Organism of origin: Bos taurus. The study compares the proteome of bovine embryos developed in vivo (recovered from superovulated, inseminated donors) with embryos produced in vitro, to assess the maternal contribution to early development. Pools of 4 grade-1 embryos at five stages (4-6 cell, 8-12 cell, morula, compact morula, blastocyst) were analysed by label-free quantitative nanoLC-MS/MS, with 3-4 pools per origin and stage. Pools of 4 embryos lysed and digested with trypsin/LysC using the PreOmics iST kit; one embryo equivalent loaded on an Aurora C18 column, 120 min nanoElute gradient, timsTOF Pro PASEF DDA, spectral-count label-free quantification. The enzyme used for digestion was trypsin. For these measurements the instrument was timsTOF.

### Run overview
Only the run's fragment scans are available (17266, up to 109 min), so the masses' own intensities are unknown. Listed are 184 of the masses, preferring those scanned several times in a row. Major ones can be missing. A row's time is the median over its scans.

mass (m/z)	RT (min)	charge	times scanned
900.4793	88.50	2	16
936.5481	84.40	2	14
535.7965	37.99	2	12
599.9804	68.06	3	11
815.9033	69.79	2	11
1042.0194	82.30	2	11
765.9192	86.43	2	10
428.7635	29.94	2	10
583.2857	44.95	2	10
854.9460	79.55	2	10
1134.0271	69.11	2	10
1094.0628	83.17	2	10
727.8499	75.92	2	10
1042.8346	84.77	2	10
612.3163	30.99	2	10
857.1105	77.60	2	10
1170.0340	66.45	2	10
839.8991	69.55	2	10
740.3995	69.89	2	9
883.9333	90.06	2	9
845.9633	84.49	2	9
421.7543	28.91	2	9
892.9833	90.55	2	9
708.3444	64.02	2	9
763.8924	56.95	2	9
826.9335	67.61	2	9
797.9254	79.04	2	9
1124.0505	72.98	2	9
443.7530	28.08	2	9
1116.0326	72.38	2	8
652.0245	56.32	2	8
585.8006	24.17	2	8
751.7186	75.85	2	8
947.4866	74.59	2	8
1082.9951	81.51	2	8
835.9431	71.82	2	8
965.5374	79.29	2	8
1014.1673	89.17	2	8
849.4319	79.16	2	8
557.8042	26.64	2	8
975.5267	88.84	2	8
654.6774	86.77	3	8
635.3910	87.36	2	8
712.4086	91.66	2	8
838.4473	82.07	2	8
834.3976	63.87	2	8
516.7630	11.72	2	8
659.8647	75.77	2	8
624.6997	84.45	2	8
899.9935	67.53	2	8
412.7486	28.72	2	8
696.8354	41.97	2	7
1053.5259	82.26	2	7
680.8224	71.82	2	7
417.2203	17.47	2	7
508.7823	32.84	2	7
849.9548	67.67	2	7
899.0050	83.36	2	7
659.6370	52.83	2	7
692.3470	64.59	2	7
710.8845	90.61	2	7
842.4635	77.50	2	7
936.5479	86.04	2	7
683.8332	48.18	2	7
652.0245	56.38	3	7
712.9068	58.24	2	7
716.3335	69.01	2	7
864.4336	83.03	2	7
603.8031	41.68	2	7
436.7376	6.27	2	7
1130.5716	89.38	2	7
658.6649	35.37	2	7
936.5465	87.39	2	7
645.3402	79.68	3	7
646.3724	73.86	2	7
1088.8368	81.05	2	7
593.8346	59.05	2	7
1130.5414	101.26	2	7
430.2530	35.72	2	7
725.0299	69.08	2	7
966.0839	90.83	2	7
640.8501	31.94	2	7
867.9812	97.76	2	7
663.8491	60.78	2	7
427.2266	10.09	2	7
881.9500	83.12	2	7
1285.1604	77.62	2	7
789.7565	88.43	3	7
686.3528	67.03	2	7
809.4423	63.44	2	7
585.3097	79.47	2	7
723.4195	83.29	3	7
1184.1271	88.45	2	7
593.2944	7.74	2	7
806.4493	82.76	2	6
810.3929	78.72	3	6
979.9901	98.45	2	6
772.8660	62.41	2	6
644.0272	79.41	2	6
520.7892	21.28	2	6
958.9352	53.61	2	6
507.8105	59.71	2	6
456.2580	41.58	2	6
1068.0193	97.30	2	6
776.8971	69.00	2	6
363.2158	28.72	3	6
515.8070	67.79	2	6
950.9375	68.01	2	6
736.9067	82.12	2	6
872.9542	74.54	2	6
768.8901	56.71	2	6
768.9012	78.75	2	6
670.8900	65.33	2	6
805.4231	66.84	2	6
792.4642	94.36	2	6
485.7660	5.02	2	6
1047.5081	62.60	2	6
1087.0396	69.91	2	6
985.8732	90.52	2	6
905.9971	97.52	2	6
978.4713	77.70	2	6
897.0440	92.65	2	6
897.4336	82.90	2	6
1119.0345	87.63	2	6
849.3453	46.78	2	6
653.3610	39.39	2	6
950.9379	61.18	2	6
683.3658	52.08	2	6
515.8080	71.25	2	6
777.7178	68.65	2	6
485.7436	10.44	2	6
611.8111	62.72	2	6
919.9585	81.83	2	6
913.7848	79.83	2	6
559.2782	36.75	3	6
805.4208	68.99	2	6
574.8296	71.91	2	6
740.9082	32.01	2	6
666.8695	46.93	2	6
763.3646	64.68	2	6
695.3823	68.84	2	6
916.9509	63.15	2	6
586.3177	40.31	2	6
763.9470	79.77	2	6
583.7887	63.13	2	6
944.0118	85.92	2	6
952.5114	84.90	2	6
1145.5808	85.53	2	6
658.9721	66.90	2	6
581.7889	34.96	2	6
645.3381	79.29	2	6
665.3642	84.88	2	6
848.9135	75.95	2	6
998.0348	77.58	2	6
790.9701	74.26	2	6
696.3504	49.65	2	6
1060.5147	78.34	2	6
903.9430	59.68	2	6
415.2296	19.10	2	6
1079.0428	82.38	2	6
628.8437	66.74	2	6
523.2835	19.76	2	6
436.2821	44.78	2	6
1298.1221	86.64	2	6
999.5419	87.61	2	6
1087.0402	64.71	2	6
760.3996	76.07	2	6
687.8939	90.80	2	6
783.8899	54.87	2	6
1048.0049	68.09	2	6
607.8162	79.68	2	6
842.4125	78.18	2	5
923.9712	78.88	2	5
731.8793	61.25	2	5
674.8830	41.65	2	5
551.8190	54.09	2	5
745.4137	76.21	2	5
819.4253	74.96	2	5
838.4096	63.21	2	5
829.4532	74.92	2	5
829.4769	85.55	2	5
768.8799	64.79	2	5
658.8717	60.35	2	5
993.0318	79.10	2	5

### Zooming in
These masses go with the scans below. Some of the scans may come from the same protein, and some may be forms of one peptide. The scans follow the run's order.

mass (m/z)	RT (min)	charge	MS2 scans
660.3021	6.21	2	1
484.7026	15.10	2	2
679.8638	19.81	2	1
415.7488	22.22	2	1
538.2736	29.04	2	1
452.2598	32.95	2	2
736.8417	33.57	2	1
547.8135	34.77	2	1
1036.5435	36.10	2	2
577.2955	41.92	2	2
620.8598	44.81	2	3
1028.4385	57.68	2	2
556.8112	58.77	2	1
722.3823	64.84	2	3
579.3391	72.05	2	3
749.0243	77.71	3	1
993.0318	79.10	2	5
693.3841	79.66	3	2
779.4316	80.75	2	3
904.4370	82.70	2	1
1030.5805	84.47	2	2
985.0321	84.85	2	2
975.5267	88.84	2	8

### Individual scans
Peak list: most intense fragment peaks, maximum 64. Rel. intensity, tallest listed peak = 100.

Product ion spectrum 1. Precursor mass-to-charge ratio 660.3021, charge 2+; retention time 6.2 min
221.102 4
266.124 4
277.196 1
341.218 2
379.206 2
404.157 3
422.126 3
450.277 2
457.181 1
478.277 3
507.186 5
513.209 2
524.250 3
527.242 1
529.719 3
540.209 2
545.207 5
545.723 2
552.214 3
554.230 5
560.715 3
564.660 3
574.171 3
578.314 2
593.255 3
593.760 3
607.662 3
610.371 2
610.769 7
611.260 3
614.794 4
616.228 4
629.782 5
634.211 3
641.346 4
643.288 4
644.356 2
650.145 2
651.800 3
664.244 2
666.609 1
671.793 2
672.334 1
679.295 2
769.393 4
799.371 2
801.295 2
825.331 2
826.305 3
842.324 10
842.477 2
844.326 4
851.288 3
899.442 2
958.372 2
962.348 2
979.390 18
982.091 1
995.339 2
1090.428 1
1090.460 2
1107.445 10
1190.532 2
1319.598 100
Ranking:
* VLQHYQEC(+57.02)DK (near certain, 99%)
Protein: Mitochondrial carrier homolog 2 (MTCH2, Q9N285)
Labelled peaks: 341.218 b_3 | 379.206 LQH internal | 404.157 y_3-H2O | 478.277 b_4 | 545.723 y_8-NH3++ | 554.230 y_8++ | 610.769 y_9++ | 641.346 b_5 | 651.800 precursor-NH3++ | 769.393 b_6 | 842.324 y_6 | 962.348 y_7-NH3 | 979.390 y_7 | 1090.428 y_8-NH3 | 1107.445 y_8 | 1319.598 precursor

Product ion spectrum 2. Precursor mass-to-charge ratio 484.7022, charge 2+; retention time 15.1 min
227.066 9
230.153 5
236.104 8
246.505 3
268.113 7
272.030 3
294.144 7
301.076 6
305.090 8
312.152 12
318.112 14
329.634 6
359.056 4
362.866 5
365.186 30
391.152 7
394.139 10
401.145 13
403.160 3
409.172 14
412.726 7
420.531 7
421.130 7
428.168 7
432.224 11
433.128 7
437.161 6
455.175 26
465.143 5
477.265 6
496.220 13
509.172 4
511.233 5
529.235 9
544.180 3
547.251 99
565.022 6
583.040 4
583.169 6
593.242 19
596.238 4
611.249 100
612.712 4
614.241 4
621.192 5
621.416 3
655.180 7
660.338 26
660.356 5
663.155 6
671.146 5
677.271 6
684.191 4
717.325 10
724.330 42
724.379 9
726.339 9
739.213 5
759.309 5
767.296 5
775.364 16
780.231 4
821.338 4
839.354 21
Ranking:
* EDIDMAM(+15.99)K (near certain, 99%)
Protein: Hydroxyacyl-coenzyme A dehydrogenase, mitochondrial (HADH, F1N338)
Labelled peaks: 227.066 b_2-H2O | 294.144 y_2 | 365.186 y_3 | 432.224 y_4-CH4SO | 455.175 b_4-H2O | 465.143 DMAM(+15.99) internal | 496.220 y_4 | 547.251 y_5-CH4SO | 593.242 y_5-H2O | 611.249 y_5 | 724.330 y_6 | 821.338 y_7-H2O | 839.354 y_7

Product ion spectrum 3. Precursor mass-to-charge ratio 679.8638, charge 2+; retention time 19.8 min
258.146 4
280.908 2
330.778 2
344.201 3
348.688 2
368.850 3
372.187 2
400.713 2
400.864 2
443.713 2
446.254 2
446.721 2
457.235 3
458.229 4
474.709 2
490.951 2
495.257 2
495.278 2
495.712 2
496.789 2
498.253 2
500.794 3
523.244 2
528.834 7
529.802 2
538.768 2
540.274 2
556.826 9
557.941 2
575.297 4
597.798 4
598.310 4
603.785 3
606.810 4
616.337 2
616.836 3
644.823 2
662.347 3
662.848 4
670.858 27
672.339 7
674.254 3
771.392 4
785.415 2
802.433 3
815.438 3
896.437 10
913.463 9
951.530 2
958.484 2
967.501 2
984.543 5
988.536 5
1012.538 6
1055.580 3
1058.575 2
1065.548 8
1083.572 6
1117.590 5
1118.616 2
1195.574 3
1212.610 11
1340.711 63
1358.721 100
Ranking:
* QLESVRAEVAEK (near certain, 99%)
Protein: DNA ligase (LIG1, A0A3S5ZPU0)
Labelled peaks: 258.146 y_2-H2O | 348.688 b_6-NH3++ | 446.254 y_4 | 457.235 b_8++ | 458.229 b_4 | 498.253 b_9-NH3++ | 575.297 y_5 | 597.798 b_11-H2O++ | 606.810 b_11++ | 670.858 precursor-H2O++ | 785.415 y_7-NH3 | 802.433 y_7 | 896.437 b_8-NH3 | 913.463 b_8 | 984.543 a_9 | 988.536 y_9 | 1012.538 b_9 | 1055.580 a_10 | 1065.548 b_10-H2O | 1083.572 b_10 | 1117.590 y_10 | 1195.574 b_11-NH3 | 1212.610 b_11 | 1358.721 precursor

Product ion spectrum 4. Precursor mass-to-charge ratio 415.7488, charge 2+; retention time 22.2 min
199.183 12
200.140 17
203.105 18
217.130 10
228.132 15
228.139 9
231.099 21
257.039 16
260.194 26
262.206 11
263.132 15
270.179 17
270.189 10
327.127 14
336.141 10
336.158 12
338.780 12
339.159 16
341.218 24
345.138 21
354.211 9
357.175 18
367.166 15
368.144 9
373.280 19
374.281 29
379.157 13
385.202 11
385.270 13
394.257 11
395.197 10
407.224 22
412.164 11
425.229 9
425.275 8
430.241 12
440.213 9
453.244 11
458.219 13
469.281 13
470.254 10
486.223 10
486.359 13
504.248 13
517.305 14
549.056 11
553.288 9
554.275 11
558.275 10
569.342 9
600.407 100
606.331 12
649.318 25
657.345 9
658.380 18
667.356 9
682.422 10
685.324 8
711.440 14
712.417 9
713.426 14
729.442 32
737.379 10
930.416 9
Ranking:
* TENIIIK (near certain, 98%)
Protein: Leucine--tRNA ligase, cytoplasmic (LARS1, A0A3S5ZPT9)
Labelled peaks: 203.105 a_2 | 231.099 b_2 | 260.194 y_2 | 327.127 b_3-H2O | 341.218 NII internal | 345.138 b_3 | 357.175 ENI internal | 373.280 y_3 | 440.213 b_4-H2O | 458.219 b_4 | 470.254 ENII internal | 486.359 y_4 | 553.288 b_5-H2O | 554.275 b_5-NH3 | 600.407 y_5 | 667.356 b_6-NH3 | 711.440 y_6-H2O | 712.417 y_6-NH3 | 729.442 y_6

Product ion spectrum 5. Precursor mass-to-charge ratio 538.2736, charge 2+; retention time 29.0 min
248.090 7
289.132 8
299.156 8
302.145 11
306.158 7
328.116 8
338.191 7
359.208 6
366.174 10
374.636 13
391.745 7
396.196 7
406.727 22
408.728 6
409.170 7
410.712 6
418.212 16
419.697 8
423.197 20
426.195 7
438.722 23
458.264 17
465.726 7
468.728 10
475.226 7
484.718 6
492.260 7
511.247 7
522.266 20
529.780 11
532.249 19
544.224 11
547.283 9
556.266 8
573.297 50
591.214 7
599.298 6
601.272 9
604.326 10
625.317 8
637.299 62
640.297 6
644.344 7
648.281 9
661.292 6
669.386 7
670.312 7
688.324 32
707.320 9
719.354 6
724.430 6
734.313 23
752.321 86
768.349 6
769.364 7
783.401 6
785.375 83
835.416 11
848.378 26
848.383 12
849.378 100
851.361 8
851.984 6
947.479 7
Ranking:
* LIPDDVM(+15.99)TR (near certain, 99%)
Protein: GTP:AMP phosphotransferase AK3, mitochondrial (AK3, P08760)
Labelled peaks: 423.197 y_3 | 522.266 y_4 | 573.297 y_5-CH4SO | 637.299 y_5 | 688.324 y_6-CH4SO | 734.313 y_6-H2O | 752.321 y_6 | 785.375 y_7-CH4SO | 849.378 y_7

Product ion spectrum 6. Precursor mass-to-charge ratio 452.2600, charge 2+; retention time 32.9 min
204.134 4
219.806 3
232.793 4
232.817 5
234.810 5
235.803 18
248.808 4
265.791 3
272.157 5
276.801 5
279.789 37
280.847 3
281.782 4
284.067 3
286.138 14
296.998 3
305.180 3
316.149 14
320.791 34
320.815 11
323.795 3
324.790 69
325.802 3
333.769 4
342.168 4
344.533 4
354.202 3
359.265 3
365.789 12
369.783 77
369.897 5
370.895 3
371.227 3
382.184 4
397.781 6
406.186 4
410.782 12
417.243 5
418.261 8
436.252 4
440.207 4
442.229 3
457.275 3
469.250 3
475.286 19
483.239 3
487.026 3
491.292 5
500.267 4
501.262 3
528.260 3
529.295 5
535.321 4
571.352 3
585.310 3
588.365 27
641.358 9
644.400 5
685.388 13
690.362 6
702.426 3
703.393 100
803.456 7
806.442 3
Ranking:
* TVDLGLTGK (near certain, 99%)
Protein: Complex I assembly factor ACAD9, mitochondrial (ACAD9, A0A3Q1MP25)
Labelled peaks: 204.134 y_2 | 272.157 GLT internal | 286.138 DLG internal | 305.180 y_3 | 316.149 b_3 | 418.261 y_4 | 457.275 y_5-H2O | 475.286 y_5 | 588.365 y_6 | 685.388 y_7-H2O | 703.393 y_7

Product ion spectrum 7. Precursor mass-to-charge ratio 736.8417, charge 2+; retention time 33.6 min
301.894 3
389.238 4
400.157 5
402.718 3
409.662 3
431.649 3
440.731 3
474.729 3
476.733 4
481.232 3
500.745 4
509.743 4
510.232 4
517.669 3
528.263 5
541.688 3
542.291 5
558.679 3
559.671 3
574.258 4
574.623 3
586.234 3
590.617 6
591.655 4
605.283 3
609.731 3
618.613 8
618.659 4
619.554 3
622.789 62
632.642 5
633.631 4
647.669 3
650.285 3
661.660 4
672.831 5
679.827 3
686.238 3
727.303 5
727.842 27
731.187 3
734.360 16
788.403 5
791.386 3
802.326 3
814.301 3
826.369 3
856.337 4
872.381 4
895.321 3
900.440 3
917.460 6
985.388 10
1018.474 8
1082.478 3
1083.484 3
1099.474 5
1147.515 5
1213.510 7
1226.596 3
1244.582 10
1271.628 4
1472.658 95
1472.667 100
Ranking:
* EVPEHFSEEELK (near certain, 99%)
Protein: tRNA methyltransferase 10 homolog C (TRMT10C, Q2KI45)
Labelled peaks: 389.238 y_3 | 500.745 y_8-H2O++ | 509.743 y_8++ | 574.258 y_9++ | 622.789 y_10++ | 727.303 PEHFSE internal | 727.842 precursor-H2O++ | 734.360 y_6 | 826.369 b_7 | 1018.474 y_8 | 1147.515 y_9 | 1213.510 b_10 | 1244.582 y_10

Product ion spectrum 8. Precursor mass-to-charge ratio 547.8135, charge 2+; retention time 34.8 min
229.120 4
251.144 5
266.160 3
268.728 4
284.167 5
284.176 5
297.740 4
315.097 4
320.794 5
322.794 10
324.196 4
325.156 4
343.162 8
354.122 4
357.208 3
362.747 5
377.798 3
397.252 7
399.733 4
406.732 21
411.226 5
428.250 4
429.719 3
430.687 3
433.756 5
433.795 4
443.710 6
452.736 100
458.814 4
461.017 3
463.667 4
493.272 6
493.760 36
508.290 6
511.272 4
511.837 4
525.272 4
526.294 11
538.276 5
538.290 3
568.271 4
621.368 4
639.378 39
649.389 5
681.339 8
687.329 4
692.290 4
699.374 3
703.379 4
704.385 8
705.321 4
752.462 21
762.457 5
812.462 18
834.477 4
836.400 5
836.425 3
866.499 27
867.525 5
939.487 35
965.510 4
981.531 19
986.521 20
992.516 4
Ranking:
* LDNIIEIHK (near certain, 99%)
Protein: Alpha-methylacyl-CoA racemase (AMACR, Q148I9)
Labelled peaks: 229.120 b_2 | 266.160 y_2-H2O | 284.176 y_2 | 325.156 b_3-H2O | 343.162 b_3 | 397.252 y_3 | 433.756 y_7++ | 493.272 IEIH internal | 508.290 y_4-H2O | 526.294 y_4 | 621.368 y_5-H2O | 639.378 y_5 | 681.339 b_6-NH3 | 752.462 y_6 | 866.499 y_7 | 981.531 y_8

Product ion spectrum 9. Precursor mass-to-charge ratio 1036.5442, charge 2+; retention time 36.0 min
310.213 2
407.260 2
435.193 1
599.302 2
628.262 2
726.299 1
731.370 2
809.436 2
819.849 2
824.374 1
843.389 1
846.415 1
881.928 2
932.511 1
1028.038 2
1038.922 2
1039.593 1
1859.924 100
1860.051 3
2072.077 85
Ranking:
* VIPPPGQTEDTKPIPEPEK (very likely, 90%)
Protein: Hypoxia up-regulated protein 1 (HYOU1, A0A3Q1MJM1)
Labelled peaks: 310.213 b_3 | 407.260 b_4 | 599.302 y_5 | 809.436 y_7 | 1028.038 precursor-NH3++ | 1859.924 y_17 | 2072.077 precursor

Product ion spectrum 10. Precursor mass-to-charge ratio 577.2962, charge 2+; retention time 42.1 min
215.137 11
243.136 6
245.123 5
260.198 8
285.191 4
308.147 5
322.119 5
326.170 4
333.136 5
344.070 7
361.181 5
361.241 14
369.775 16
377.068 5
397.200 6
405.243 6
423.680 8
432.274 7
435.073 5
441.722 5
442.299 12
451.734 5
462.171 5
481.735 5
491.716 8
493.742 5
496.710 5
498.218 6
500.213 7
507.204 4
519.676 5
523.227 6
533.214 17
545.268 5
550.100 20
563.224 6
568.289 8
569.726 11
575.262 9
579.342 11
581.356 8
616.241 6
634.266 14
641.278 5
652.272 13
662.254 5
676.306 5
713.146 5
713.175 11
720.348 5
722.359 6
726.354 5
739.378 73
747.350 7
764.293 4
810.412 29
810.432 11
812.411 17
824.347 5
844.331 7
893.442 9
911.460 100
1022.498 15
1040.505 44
Ranking:
* IETAC(+57.02)FATIK (near certain, 99%)
Protein: Isocitrate dehydrogenase [NAD] subunit alpha, mitochondrial (IDH3A, P41563)
Labelled peaks: 215.137 a_2 | 243.136 b_2 | 260.198 y_2 | 326.170 b_3-H2O | 361.181 y_6-H2O++ | 361.241 y_3 | 397.200 b_4-H2O | 432.274 y_4 | 568.289 precursor-H2O++ | 579.342 y_5 | 722.359 y_6-NH3 | 739.378 y_6 | 810.412 y_7 | 893.442 y_8-H2O | 911.460 y_8 | 1022.498 y_9-H2O | 1040.505 y_9

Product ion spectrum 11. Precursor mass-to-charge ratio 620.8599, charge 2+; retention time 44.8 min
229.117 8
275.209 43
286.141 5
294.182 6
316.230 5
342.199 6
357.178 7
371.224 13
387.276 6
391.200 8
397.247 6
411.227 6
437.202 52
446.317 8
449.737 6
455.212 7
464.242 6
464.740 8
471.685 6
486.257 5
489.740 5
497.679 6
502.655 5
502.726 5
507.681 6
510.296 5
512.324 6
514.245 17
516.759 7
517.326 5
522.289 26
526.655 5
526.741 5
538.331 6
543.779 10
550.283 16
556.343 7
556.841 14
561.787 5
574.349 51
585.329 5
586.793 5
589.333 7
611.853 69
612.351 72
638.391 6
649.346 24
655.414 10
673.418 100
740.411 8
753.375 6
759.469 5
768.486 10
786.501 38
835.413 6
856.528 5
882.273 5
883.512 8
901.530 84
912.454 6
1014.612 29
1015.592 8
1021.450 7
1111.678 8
Ranking:
* EPIDIVEGIKK (near certain, 99%)
Protein: Succinate--CoA ligase [ADP-forming] subunit beta, mitochondrial (SUCLA2, Q148D5)
Labelled peaks: 229.117 ID internal | 275.209 y_2 | 286.141 VEG internal | 342.199 IDI internal | 437.202 b_4-H2O | 455.212 b_4 | 550.283 b_5-H2O | 556.343 y_10++ | 574.349 y_5 | 611.853 precursor-H2O++ | 612.351 precursor-NH3++ | 649.346 b_6-H2O | 655.414 y_6-H2O | 673.418 y_6 | 768.486 y_7-H2O | 786.501 y_7 | 835.413 b_8-H2O | 883.512 y_8-H2O | 901.530 y_8 | 1014.612 y_9 | 1111.678 y_10

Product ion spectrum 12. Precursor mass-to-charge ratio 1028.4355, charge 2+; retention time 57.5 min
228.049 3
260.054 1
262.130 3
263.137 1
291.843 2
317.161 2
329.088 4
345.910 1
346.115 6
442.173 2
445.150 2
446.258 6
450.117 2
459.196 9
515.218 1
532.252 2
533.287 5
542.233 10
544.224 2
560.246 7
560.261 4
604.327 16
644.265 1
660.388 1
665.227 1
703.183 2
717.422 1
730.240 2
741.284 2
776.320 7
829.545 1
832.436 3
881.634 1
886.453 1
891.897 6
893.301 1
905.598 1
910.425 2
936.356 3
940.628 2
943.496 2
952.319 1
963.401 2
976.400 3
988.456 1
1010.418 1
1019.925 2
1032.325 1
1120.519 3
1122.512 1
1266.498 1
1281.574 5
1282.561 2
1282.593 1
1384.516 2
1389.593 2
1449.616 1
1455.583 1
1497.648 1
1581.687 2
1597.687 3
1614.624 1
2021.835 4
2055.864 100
Ranking:
* NC(+57.02)ALTSEC(+57.02)C(+57.02)QDIASALDK (near certain, 99%)
Protein: NLR family pyrin domain containing 8 (NLRP8, E1BL33)
Labelled peaks: 329.088 b_3-NH3 | 346.115 b_3 | 442.173 b_4-NH3 | 446.258 y_4 | 459.196 b_4 | 532.252 a_5 | 533.287 y_5 | 542.233 b_5-H2O | 560.246 b_5 | 604.327 y_6 | 717.422 y_7 | 776.320 b_7 | 832.436 y_8 | 936.356 b_8 | 1019.925 precursor-NH3++ | 1120.519 y_10 | 1597.687 y_14 | 2055.864 precursor

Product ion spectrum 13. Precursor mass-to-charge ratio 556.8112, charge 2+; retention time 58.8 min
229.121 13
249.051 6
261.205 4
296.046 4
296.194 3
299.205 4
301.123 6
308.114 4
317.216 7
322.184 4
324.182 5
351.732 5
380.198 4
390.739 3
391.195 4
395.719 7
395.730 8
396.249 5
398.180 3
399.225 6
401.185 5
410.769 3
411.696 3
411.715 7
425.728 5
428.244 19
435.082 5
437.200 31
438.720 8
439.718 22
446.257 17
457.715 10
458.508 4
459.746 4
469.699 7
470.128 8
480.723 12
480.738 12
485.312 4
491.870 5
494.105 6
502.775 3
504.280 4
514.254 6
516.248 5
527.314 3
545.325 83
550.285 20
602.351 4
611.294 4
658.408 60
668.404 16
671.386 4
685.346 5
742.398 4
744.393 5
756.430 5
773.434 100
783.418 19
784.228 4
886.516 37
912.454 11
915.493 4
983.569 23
Relative to scan 11, this peptide measures about 128.10 Da lighter. Moved by the same mass: scan 11's y_5 to 446.257 (y_4 here), y_6 to 545.325 (y_5 here), y_7 to 658.408 (y_6 here), y_8 to 773.434 (y_7 here), y_9 to 886.516 (y_8 here).
Ranking:
* EPIDIVEGIK (near certain, 99%)
Protein: Succinate--CoA ligase [ADP-forming] subunit beta, mitochondrial (SUCLA2, Q148D5)
Labelled peaks: 299.205 y_3-H2O | 317.216 y_3 | 428.244 y_4-H2O | 437.200 b_4-H2O | 446.257 y_4 | 527.314 y_5-H2O | 545.325 y_5 | 550.285 b_5-H2O | 658.408 y_6 | 773.434 y_7 | 886.516 y_8 | 983.569 y_9

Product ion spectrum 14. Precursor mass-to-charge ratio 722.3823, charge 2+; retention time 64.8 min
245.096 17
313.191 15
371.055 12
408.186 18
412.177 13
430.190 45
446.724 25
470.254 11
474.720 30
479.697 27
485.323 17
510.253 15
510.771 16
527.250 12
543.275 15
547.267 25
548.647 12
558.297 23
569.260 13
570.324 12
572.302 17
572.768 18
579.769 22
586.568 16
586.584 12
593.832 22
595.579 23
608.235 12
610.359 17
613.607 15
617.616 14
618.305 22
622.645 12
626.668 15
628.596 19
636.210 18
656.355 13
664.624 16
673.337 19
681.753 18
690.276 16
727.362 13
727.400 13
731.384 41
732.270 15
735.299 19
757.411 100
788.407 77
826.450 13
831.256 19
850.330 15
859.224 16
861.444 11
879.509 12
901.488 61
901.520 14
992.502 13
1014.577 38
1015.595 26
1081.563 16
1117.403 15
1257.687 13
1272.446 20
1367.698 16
Ranking:
* SVNEILGLAESSPK (near certain, 99%)
Protein: Caspase activity and apoptosis inhibitor 1 (CAAP1, Q2T9W9)
Labelled peaks: 412.177 b_4-H2O | 430.190 b_4 | 470.254 NEIL internal | 543.275 b_5 | 547.267 y_5 | 618.305 y_6 | 656.355 b_6 | 731.384 y_7 | 788.407 y_8 | 826.450 b_8 | 901.488 y_9 | 1014.577 y_10

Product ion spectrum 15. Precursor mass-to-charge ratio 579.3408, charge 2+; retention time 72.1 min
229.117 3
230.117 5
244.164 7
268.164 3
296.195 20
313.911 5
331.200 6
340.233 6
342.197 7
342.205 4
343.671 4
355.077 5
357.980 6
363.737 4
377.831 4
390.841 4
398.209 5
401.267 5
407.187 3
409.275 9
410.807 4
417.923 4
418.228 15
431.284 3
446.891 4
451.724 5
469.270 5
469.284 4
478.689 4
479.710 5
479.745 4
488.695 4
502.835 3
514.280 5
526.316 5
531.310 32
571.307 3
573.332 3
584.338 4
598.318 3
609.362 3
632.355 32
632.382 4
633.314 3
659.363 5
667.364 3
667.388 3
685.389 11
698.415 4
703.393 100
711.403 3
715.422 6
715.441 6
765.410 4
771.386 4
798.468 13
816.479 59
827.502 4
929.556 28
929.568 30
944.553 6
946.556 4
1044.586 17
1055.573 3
Ranking:
* LDLLATLSSPK (near certain, 99%)
Protein: Transmembrane protein 143 (TMEM143, Q32PH2)
Labelled peaks: 229.117 b_2 | 244.164 y_2 | 331.200 y_3 | 342.205 b_3 | 418.228 y_4 | 514.280 y_5-NH3 | 526.316 b_5 | 531.310 y_5 | 609.362 b_6-H2O | 632.355 y_6 | 685.389 y_7-H2O | 703.393 y_7 | 798.468 y_8-H2O | 816.479 y_8 | 929.568 y_9 | 1044.586 y_10

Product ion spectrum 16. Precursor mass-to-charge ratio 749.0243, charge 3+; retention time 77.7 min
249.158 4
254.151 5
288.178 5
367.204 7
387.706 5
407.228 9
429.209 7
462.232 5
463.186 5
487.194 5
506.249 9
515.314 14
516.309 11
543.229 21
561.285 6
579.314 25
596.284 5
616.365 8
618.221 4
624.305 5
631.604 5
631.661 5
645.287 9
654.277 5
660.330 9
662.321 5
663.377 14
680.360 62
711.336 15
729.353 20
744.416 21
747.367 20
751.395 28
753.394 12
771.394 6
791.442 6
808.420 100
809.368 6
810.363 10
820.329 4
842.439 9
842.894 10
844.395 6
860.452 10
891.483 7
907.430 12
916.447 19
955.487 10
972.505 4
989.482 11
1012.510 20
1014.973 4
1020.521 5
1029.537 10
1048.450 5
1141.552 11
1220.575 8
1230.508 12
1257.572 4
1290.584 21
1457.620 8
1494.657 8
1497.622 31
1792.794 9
Ranking:
* LSATSTWLEDEGFGATTAM(+15.99)LK (near certain, 99%)
Protein: Hypoxia up-regulated protein 1 (HYOU1, A0A3Q1MJM1)
Labelled peaks: 254.151 b_3-H2O | 407.228 y_3 | 429.209 WLE internal | 515.314 y_5-CH4SO | 561.285 b_6 | 579.314 y_5 | 616.365 y_6-CH4SO | 680.360 y_6 | 729.353 b_7-H2O | 744.416 y_8-CH4SO | 747.367 b_7 | 751.395 y_7 | 808.420 y_8 | 842.439 b_8-H2O | 842.894 y_15++ | 860.452 b_8 | 891.483 y_9-CH4SO | 955.487 y_9 | 989.482 b_9 | 1012.510 y_10 | 1141.552 y_11 | 1290.584 b_12 | 1494.657 b_14

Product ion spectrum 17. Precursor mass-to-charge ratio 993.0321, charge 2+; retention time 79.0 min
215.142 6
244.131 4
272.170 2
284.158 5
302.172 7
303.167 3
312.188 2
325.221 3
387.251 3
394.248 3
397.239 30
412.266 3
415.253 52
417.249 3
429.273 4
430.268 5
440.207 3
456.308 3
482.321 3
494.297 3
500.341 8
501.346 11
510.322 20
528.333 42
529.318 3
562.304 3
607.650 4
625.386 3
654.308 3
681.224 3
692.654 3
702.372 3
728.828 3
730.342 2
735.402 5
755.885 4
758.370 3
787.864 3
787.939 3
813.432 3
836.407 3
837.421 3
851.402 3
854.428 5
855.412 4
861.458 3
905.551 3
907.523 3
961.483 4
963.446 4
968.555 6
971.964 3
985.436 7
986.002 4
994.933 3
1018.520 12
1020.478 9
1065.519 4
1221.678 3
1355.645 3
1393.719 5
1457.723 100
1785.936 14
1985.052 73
Ranking:
* TVTLIPGDGIGPEISAAVM(+15.99)K (very likely, 90%)
Protein: Isocitrate dehydrogenase [NAD] subunit alpha, mitochondrial (IDH3A, P41563)
Labelled peaks: 284.158 b_3-H2O | 302.172 b_3 | 397.239 b_4-H2O | 415.253 b_4 | 500.341 a_5 | 510.322 b_5-H2O | 528.333 b_5 | 625.386 b_6 | 735.402 y_7 | 961.483 y_9 | 1018.520 y_10 | 1393.719 y_15-CH4SO | 1457.723 y_15 | 1985.052 precursor

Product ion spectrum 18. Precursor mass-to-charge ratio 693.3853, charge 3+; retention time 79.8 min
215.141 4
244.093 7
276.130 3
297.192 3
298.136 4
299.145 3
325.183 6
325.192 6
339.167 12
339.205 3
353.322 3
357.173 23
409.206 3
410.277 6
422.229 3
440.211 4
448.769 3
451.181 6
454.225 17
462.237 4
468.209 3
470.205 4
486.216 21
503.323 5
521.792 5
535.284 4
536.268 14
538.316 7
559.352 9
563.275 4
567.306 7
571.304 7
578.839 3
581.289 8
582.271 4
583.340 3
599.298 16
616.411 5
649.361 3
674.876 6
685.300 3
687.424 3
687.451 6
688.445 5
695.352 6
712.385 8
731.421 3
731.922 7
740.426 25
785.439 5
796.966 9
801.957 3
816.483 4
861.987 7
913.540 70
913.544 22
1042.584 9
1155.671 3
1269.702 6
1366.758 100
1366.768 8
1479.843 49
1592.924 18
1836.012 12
Ranking:
* ELNEILPNLEPEALSLRK (near certain, 99%)
Protein: NLR family pyrin domain containing 8 (NLRP8, E1BL33)
Labelled peaks: 215.141 a_2 | 244.093 NE internal | 298.136 PEA internal | 325.183 LPN internal | 339.167 b_3-H2O | 357.173 b_3 | 448.769 y_8-NH3++ | 454.225 PNLE internal | 468.209 b_4-H2O | 486.216 b_4 | 503.323 y_4 | 521.792 y_9++ | 571.304 a_5 | 581.289 b_5-H2O | 582.271 b_5-NH3 | 599.298 b_5 | 616.411 y_5 | 674.876 y_12-H2O++ | 687.451 y_6 | 695.352 b_6-NH3 | 712.385 b_6 | 731.421 y_13-H2O++ | 731.922 y_13-NH3++ | 740.426 y_13++ | 796.966 y_14++ | 816.483 y_7 | 913.544 y_8 | 1042.584 y_9 | 1155.671 y_10 | 1269.702 y_11 | 1366.768 y_12 | 1479.843 y_13 | 1592.924 y_14 | 1836.012 y_16

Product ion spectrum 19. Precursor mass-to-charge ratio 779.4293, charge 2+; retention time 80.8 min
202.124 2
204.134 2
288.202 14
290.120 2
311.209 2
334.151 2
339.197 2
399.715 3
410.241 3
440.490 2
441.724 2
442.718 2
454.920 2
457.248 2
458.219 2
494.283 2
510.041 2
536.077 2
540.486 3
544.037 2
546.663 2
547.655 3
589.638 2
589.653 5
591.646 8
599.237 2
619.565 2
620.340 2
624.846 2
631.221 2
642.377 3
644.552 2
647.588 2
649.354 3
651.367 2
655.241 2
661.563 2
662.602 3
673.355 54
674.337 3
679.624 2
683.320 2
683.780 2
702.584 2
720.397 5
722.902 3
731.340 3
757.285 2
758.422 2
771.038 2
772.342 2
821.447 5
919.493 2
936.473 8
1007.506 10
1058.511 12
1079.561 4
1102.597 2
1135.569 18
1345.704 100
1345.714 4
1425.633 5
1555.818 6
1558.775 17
Ranking:
* LVPLGAADTAVFDIR (near certain, 99%)
Protein: Multivesicular body subunit 12A (MVB12A, Q3T0N1)
Labelled peaks: 288.202 y_2 | 410.241 PLGAA internal | 673.355 y_13++ | 720.397 y_6 | 821.447 y_7 | 936.473 y_8 | 1007.506 y_9 | 1135.569 y_11 | 1345.714 y_13

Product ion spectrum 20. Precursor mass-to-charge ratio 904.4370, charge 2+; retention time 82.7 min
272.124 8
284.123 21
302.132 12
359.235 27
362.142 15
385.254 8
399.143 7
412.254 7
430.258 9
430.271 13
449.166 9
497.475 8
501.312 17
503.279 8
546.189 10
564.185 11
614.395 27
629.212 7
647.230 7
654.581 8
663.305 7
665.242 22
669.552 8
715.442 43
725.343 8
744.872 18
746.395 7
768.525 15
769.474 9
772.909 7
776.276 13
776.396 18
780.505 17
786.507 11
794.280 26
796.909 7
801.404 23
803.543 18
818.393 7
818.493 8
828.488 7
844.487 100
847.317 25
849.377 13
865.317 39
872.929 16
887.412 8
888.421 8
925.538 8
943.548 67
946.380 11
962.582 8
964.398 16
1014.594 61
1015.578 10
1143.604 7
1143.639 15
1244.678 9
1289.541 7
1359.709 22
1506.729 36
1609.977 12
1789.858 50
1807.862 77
Ranking:
* DSVM(+15.99)DTEAVETLAAALR (near certain, 99%)
Protein: NLR family pyrin domain containing 8 (NLRP8, E1BL33)
Labelled peaks: 284.123 b_3-H2O | 302.132 b_3 | 359.235 y_3 | 430.271 y_4 | 449.166 b_4 | 501.312 y_5 | 546.189 b_5-H2O | 564.185 b_5 | 614.395 y_6 | 647.230 b_6-H2O | 665.242 b_6 | 715.442 y_7 | 744.872 y_14-H2O++ | 776.276 b_7-H2O | 794.280 b_7 | 844.487 y_8 | 847.317 b_8-H2O | 865.317 b_8 | 925.538 y_9-H2O | 943.548 y_9 | 946.380 b_9-H2O | 964.398 b_9 | 1014.594 y_10 | 1143.639 y_11 | 1244.678 y_12 | 1289.541 b_12-H2O | 1359.709 y_13 | 1506.729 y_14 | 1807.862 precursor

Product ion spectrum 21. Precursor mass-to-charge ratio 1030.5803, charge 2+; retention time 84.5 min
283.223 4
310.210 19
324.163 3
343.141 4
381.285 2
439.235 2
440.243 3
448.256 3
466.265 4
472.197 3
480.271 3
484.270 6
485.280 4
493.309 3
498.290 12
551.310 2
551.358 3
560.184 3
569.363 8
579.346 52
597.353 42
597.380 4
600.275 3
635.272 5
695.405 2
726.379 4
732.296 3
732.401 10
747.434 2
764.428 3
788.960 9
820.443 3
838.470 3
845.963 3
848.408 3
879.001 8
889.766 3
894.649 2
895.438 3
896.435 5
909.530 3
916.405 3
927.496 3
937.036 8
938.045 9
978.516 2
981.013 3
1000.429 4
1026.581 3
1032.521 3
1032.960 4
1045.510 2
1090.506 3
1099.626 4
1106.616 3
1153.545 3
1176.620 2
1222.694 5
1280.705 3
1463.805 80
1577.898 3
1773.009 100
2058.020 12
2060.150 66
Ranking:
* STVPVIPSGPVVVEVENLPK (very likely, 90%)
Protein: Band 4.1-like protein 5 (EPB41L5, Q58CU2)
Labelled peaks: 310.210 PVI internal | 466.265 b_5-H2O | 472.197 EVEN internal | 484.270 b_5 | 569.363 a_6 | 579.346 b_6-H2O | 597.353 b_6 | 732.401 y_14++ | 788.960 y_15++ | 820.443 b_9-H2O | 838.470 b_9 | 927.496 y_8 | 1026.581 y_9 | 1222.694 y_11 | 1463.805 y_14 | 1773.009 y_17 | 2060.150 precursor

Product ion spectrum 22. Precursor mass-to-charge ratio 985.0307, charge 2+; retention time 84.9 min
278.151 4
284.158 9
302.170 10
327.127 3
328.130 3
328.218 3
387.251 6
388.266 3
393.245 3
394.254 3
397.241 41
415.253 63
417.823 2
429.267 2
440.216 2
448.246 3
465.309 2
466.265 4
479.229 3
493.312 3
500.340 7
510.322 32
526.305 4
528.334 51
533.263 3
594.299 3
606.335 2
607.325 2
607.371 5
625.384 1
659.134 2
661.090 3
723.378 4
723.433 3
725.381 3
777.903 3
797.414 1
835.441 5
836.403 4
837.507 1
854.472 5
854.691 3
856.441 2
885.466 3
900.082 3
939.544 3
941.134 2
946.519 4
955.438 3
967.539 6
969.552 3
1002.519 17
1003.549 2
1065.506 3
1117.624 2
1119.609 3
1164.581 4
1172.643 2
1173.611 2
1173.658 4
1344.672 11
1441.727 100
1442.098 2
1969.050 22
Compared with scan 17, this peptide measures about 16.00 Da lighter. Shared peaks include that scan's b_3, b_4, b_5 and b_6. Moved by the same mass: scan 17's y_10 to 1002.519, y_15 to 1441.727.
Ranking:
* TVTLIPGDGIGPEISAAVMK (very likely, 90%)
Protein: Isocitrate dehydrogenase [NAD] subunit alpha, mitochondrial (IDH3A, P41563)
Labelled peaks: 278.151 y_2 | 284.158 b_3-H2O | 302.170 b_3 | 327.127 PGDG internal | 328.218 TLI internal | 397.241 b_4-H2O | 415.253 b_4 | 500.340 a_5 | 510.322 b_5-H2O | 528.334 b_5 | 606.335 y_6 | 607.371 b_6-H2O | 625.384 b_6 | 777.903 y_16++ | 939.544 a_10 | 967.539 b_10 | 1002.519 y_10 | 1172.643 y_12 | 1344.672 y_14 | 1441.727 y_15 | 1969.050 precursor

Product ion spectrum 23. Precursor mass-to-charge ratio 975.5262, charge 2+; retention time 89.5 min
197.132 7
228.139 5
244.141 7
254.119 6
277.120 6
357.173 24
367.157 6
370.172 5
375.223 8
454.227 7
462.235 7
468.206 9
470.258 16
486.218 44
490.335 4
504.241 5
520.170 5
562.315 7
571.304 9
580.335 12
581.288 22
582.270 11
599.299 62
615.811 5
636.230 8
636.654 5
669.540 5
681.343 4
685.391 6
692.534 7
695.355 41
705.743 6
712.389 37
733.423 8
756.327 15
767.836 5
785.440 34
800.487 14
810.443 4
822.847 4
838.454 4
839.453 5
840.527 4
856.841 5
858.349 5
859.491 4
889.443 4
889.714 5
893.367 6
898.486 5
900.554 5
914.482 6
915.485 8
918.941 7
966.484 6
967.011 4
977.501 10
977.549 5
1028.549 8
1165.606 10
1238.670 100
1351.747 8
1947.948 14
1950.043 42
Relative to scan 18, this peptide measures about 128.10 Da lighter. Recurring here: scan 18's b_3, b_4, b_5 and b_6. Moved by the same mass: that scan's y_8 to 785.440 (y_7 here), y_9 to 914.482 (y_8 here), y_12 to 1238.670 (y_11 here), y_13 to 1351.747 (y_12 here).
Ranking:
* ELNEILPNLEPEALSLR (very likely, 90%)
Protein: NLR family pyrin domain containing 8 (NLRP8, E1BL33)
Labelled peaks: 357.173 b_3 | 454.227 PNLE internal | 468.206 b_4-H2O | 470.258 LNEI internal | 486.218 b_4 | 562.315 y_10-H2O++ | 571.304 y_10++ | 581.288 b_5-H2O | 582.270 b_5-NH3 | 599.299 b_5 | 695.355 b_6-NH3 | 712.389 b_6 | 785.440 y_7 | 914.482 y_8 | 967.011 precursor-NH3++ | 1165.606 b_10 | 1238.670 y_11 | 1351.747 y_12 | 1950.043 precursor

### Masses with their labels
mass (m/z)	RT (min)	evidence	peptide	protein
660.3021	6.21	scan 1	VLQHYQEC(+57.02)DK	MTCH2
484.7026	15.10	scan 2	EDIDMAM(+15.99)K	HADH
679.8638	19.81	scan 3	QLESVRAEVAEK	LIG1
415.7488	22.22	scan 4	TENIIIK	LARS1
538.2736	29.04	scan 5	LIPDDVM(+15.99)TR	AK3
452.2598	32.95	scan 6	TVDLGLTGK	ACAD9
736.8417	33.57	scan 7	EVPEHFSEEELK	TRMT10C
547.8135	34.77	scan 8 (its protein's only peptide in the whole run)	LDNIIEIHK	AMACR (rests on one peptide)
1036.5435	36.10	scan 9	VIPPPGQTEDTKPIPEPEK	HYOU1
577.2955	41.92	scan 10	IETAC(+57.02)FATIK	IDH3A
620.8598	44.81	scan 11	EPIDIVEGIKK	SUCLA2
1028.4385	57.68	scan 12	NC(+57.02)ALTSEC(+57.02)C(+57.02)QDIASALDK	NLRP8
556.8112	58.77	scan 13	EPIDIVEGIK	SUCLA2
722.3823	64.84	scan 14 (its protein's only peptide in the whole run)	SVNEILGLAESSPK	CAAP1 (rests on one peptide)
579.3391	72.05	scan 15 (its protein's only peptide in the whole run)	LDLLATLSSPK	TMEM143 (rests on one peptide)
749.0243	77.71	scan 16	LSATSTWLEDEGFGATTAM(+15.99)LK	HYOU1
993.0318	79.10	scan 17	TVTLIPGDGIGPEISAAVM(+15.99)K	IDH3A
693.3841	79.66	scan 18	ELNEILPNLEPEALSLRK	NLRP8
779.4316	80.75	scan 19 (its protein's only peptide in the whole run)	LVPLGAADTAVFDIR	MVB12A (rests on one peptide)
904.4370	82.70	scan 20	DSVM(+15.99)DTEAVETLAAALR	NLRP8
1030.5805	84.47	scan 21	STVPVIPSGPVVVEVENLPK	EPB41L5
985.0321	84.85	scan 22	TVTLIPGDGIGPEISAAVMK	IDH3A
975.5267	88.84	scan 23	ELNEILPNLEPEALSLR	NLRP8

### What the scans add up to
- Scans 9 and 16: 2 peptides of Hypoxia up-regulated protein 1 (HYOU1, A0A3Q1MJM1). These scans cover residues 822-842 and 988-1006 of its 1049 residues.
- Scans 10, 17 and 22: 2 peptides of Isocitrate dehydrogenase [NAD] subunit alpha, mitochondrial (IDH3A, P41563). These scans cover residues 33-52 and 327-336 of its 366 residues.
- Scans 11 and 13: 2 peptides of Succinate--CoA ligase [ADP-forming] subunit beta, mitochondrial (SUCLA2, Q148D5). These scans cover residues 206-216 of its 463 residues.
- Scans 12, 18, 20 and 23: 4 peptides of NLR family pyrin domain containing 8 (NLRP8, E1BL33). These scans cover residues 122-139, 714-730 and 908-925 of its 1061 residues.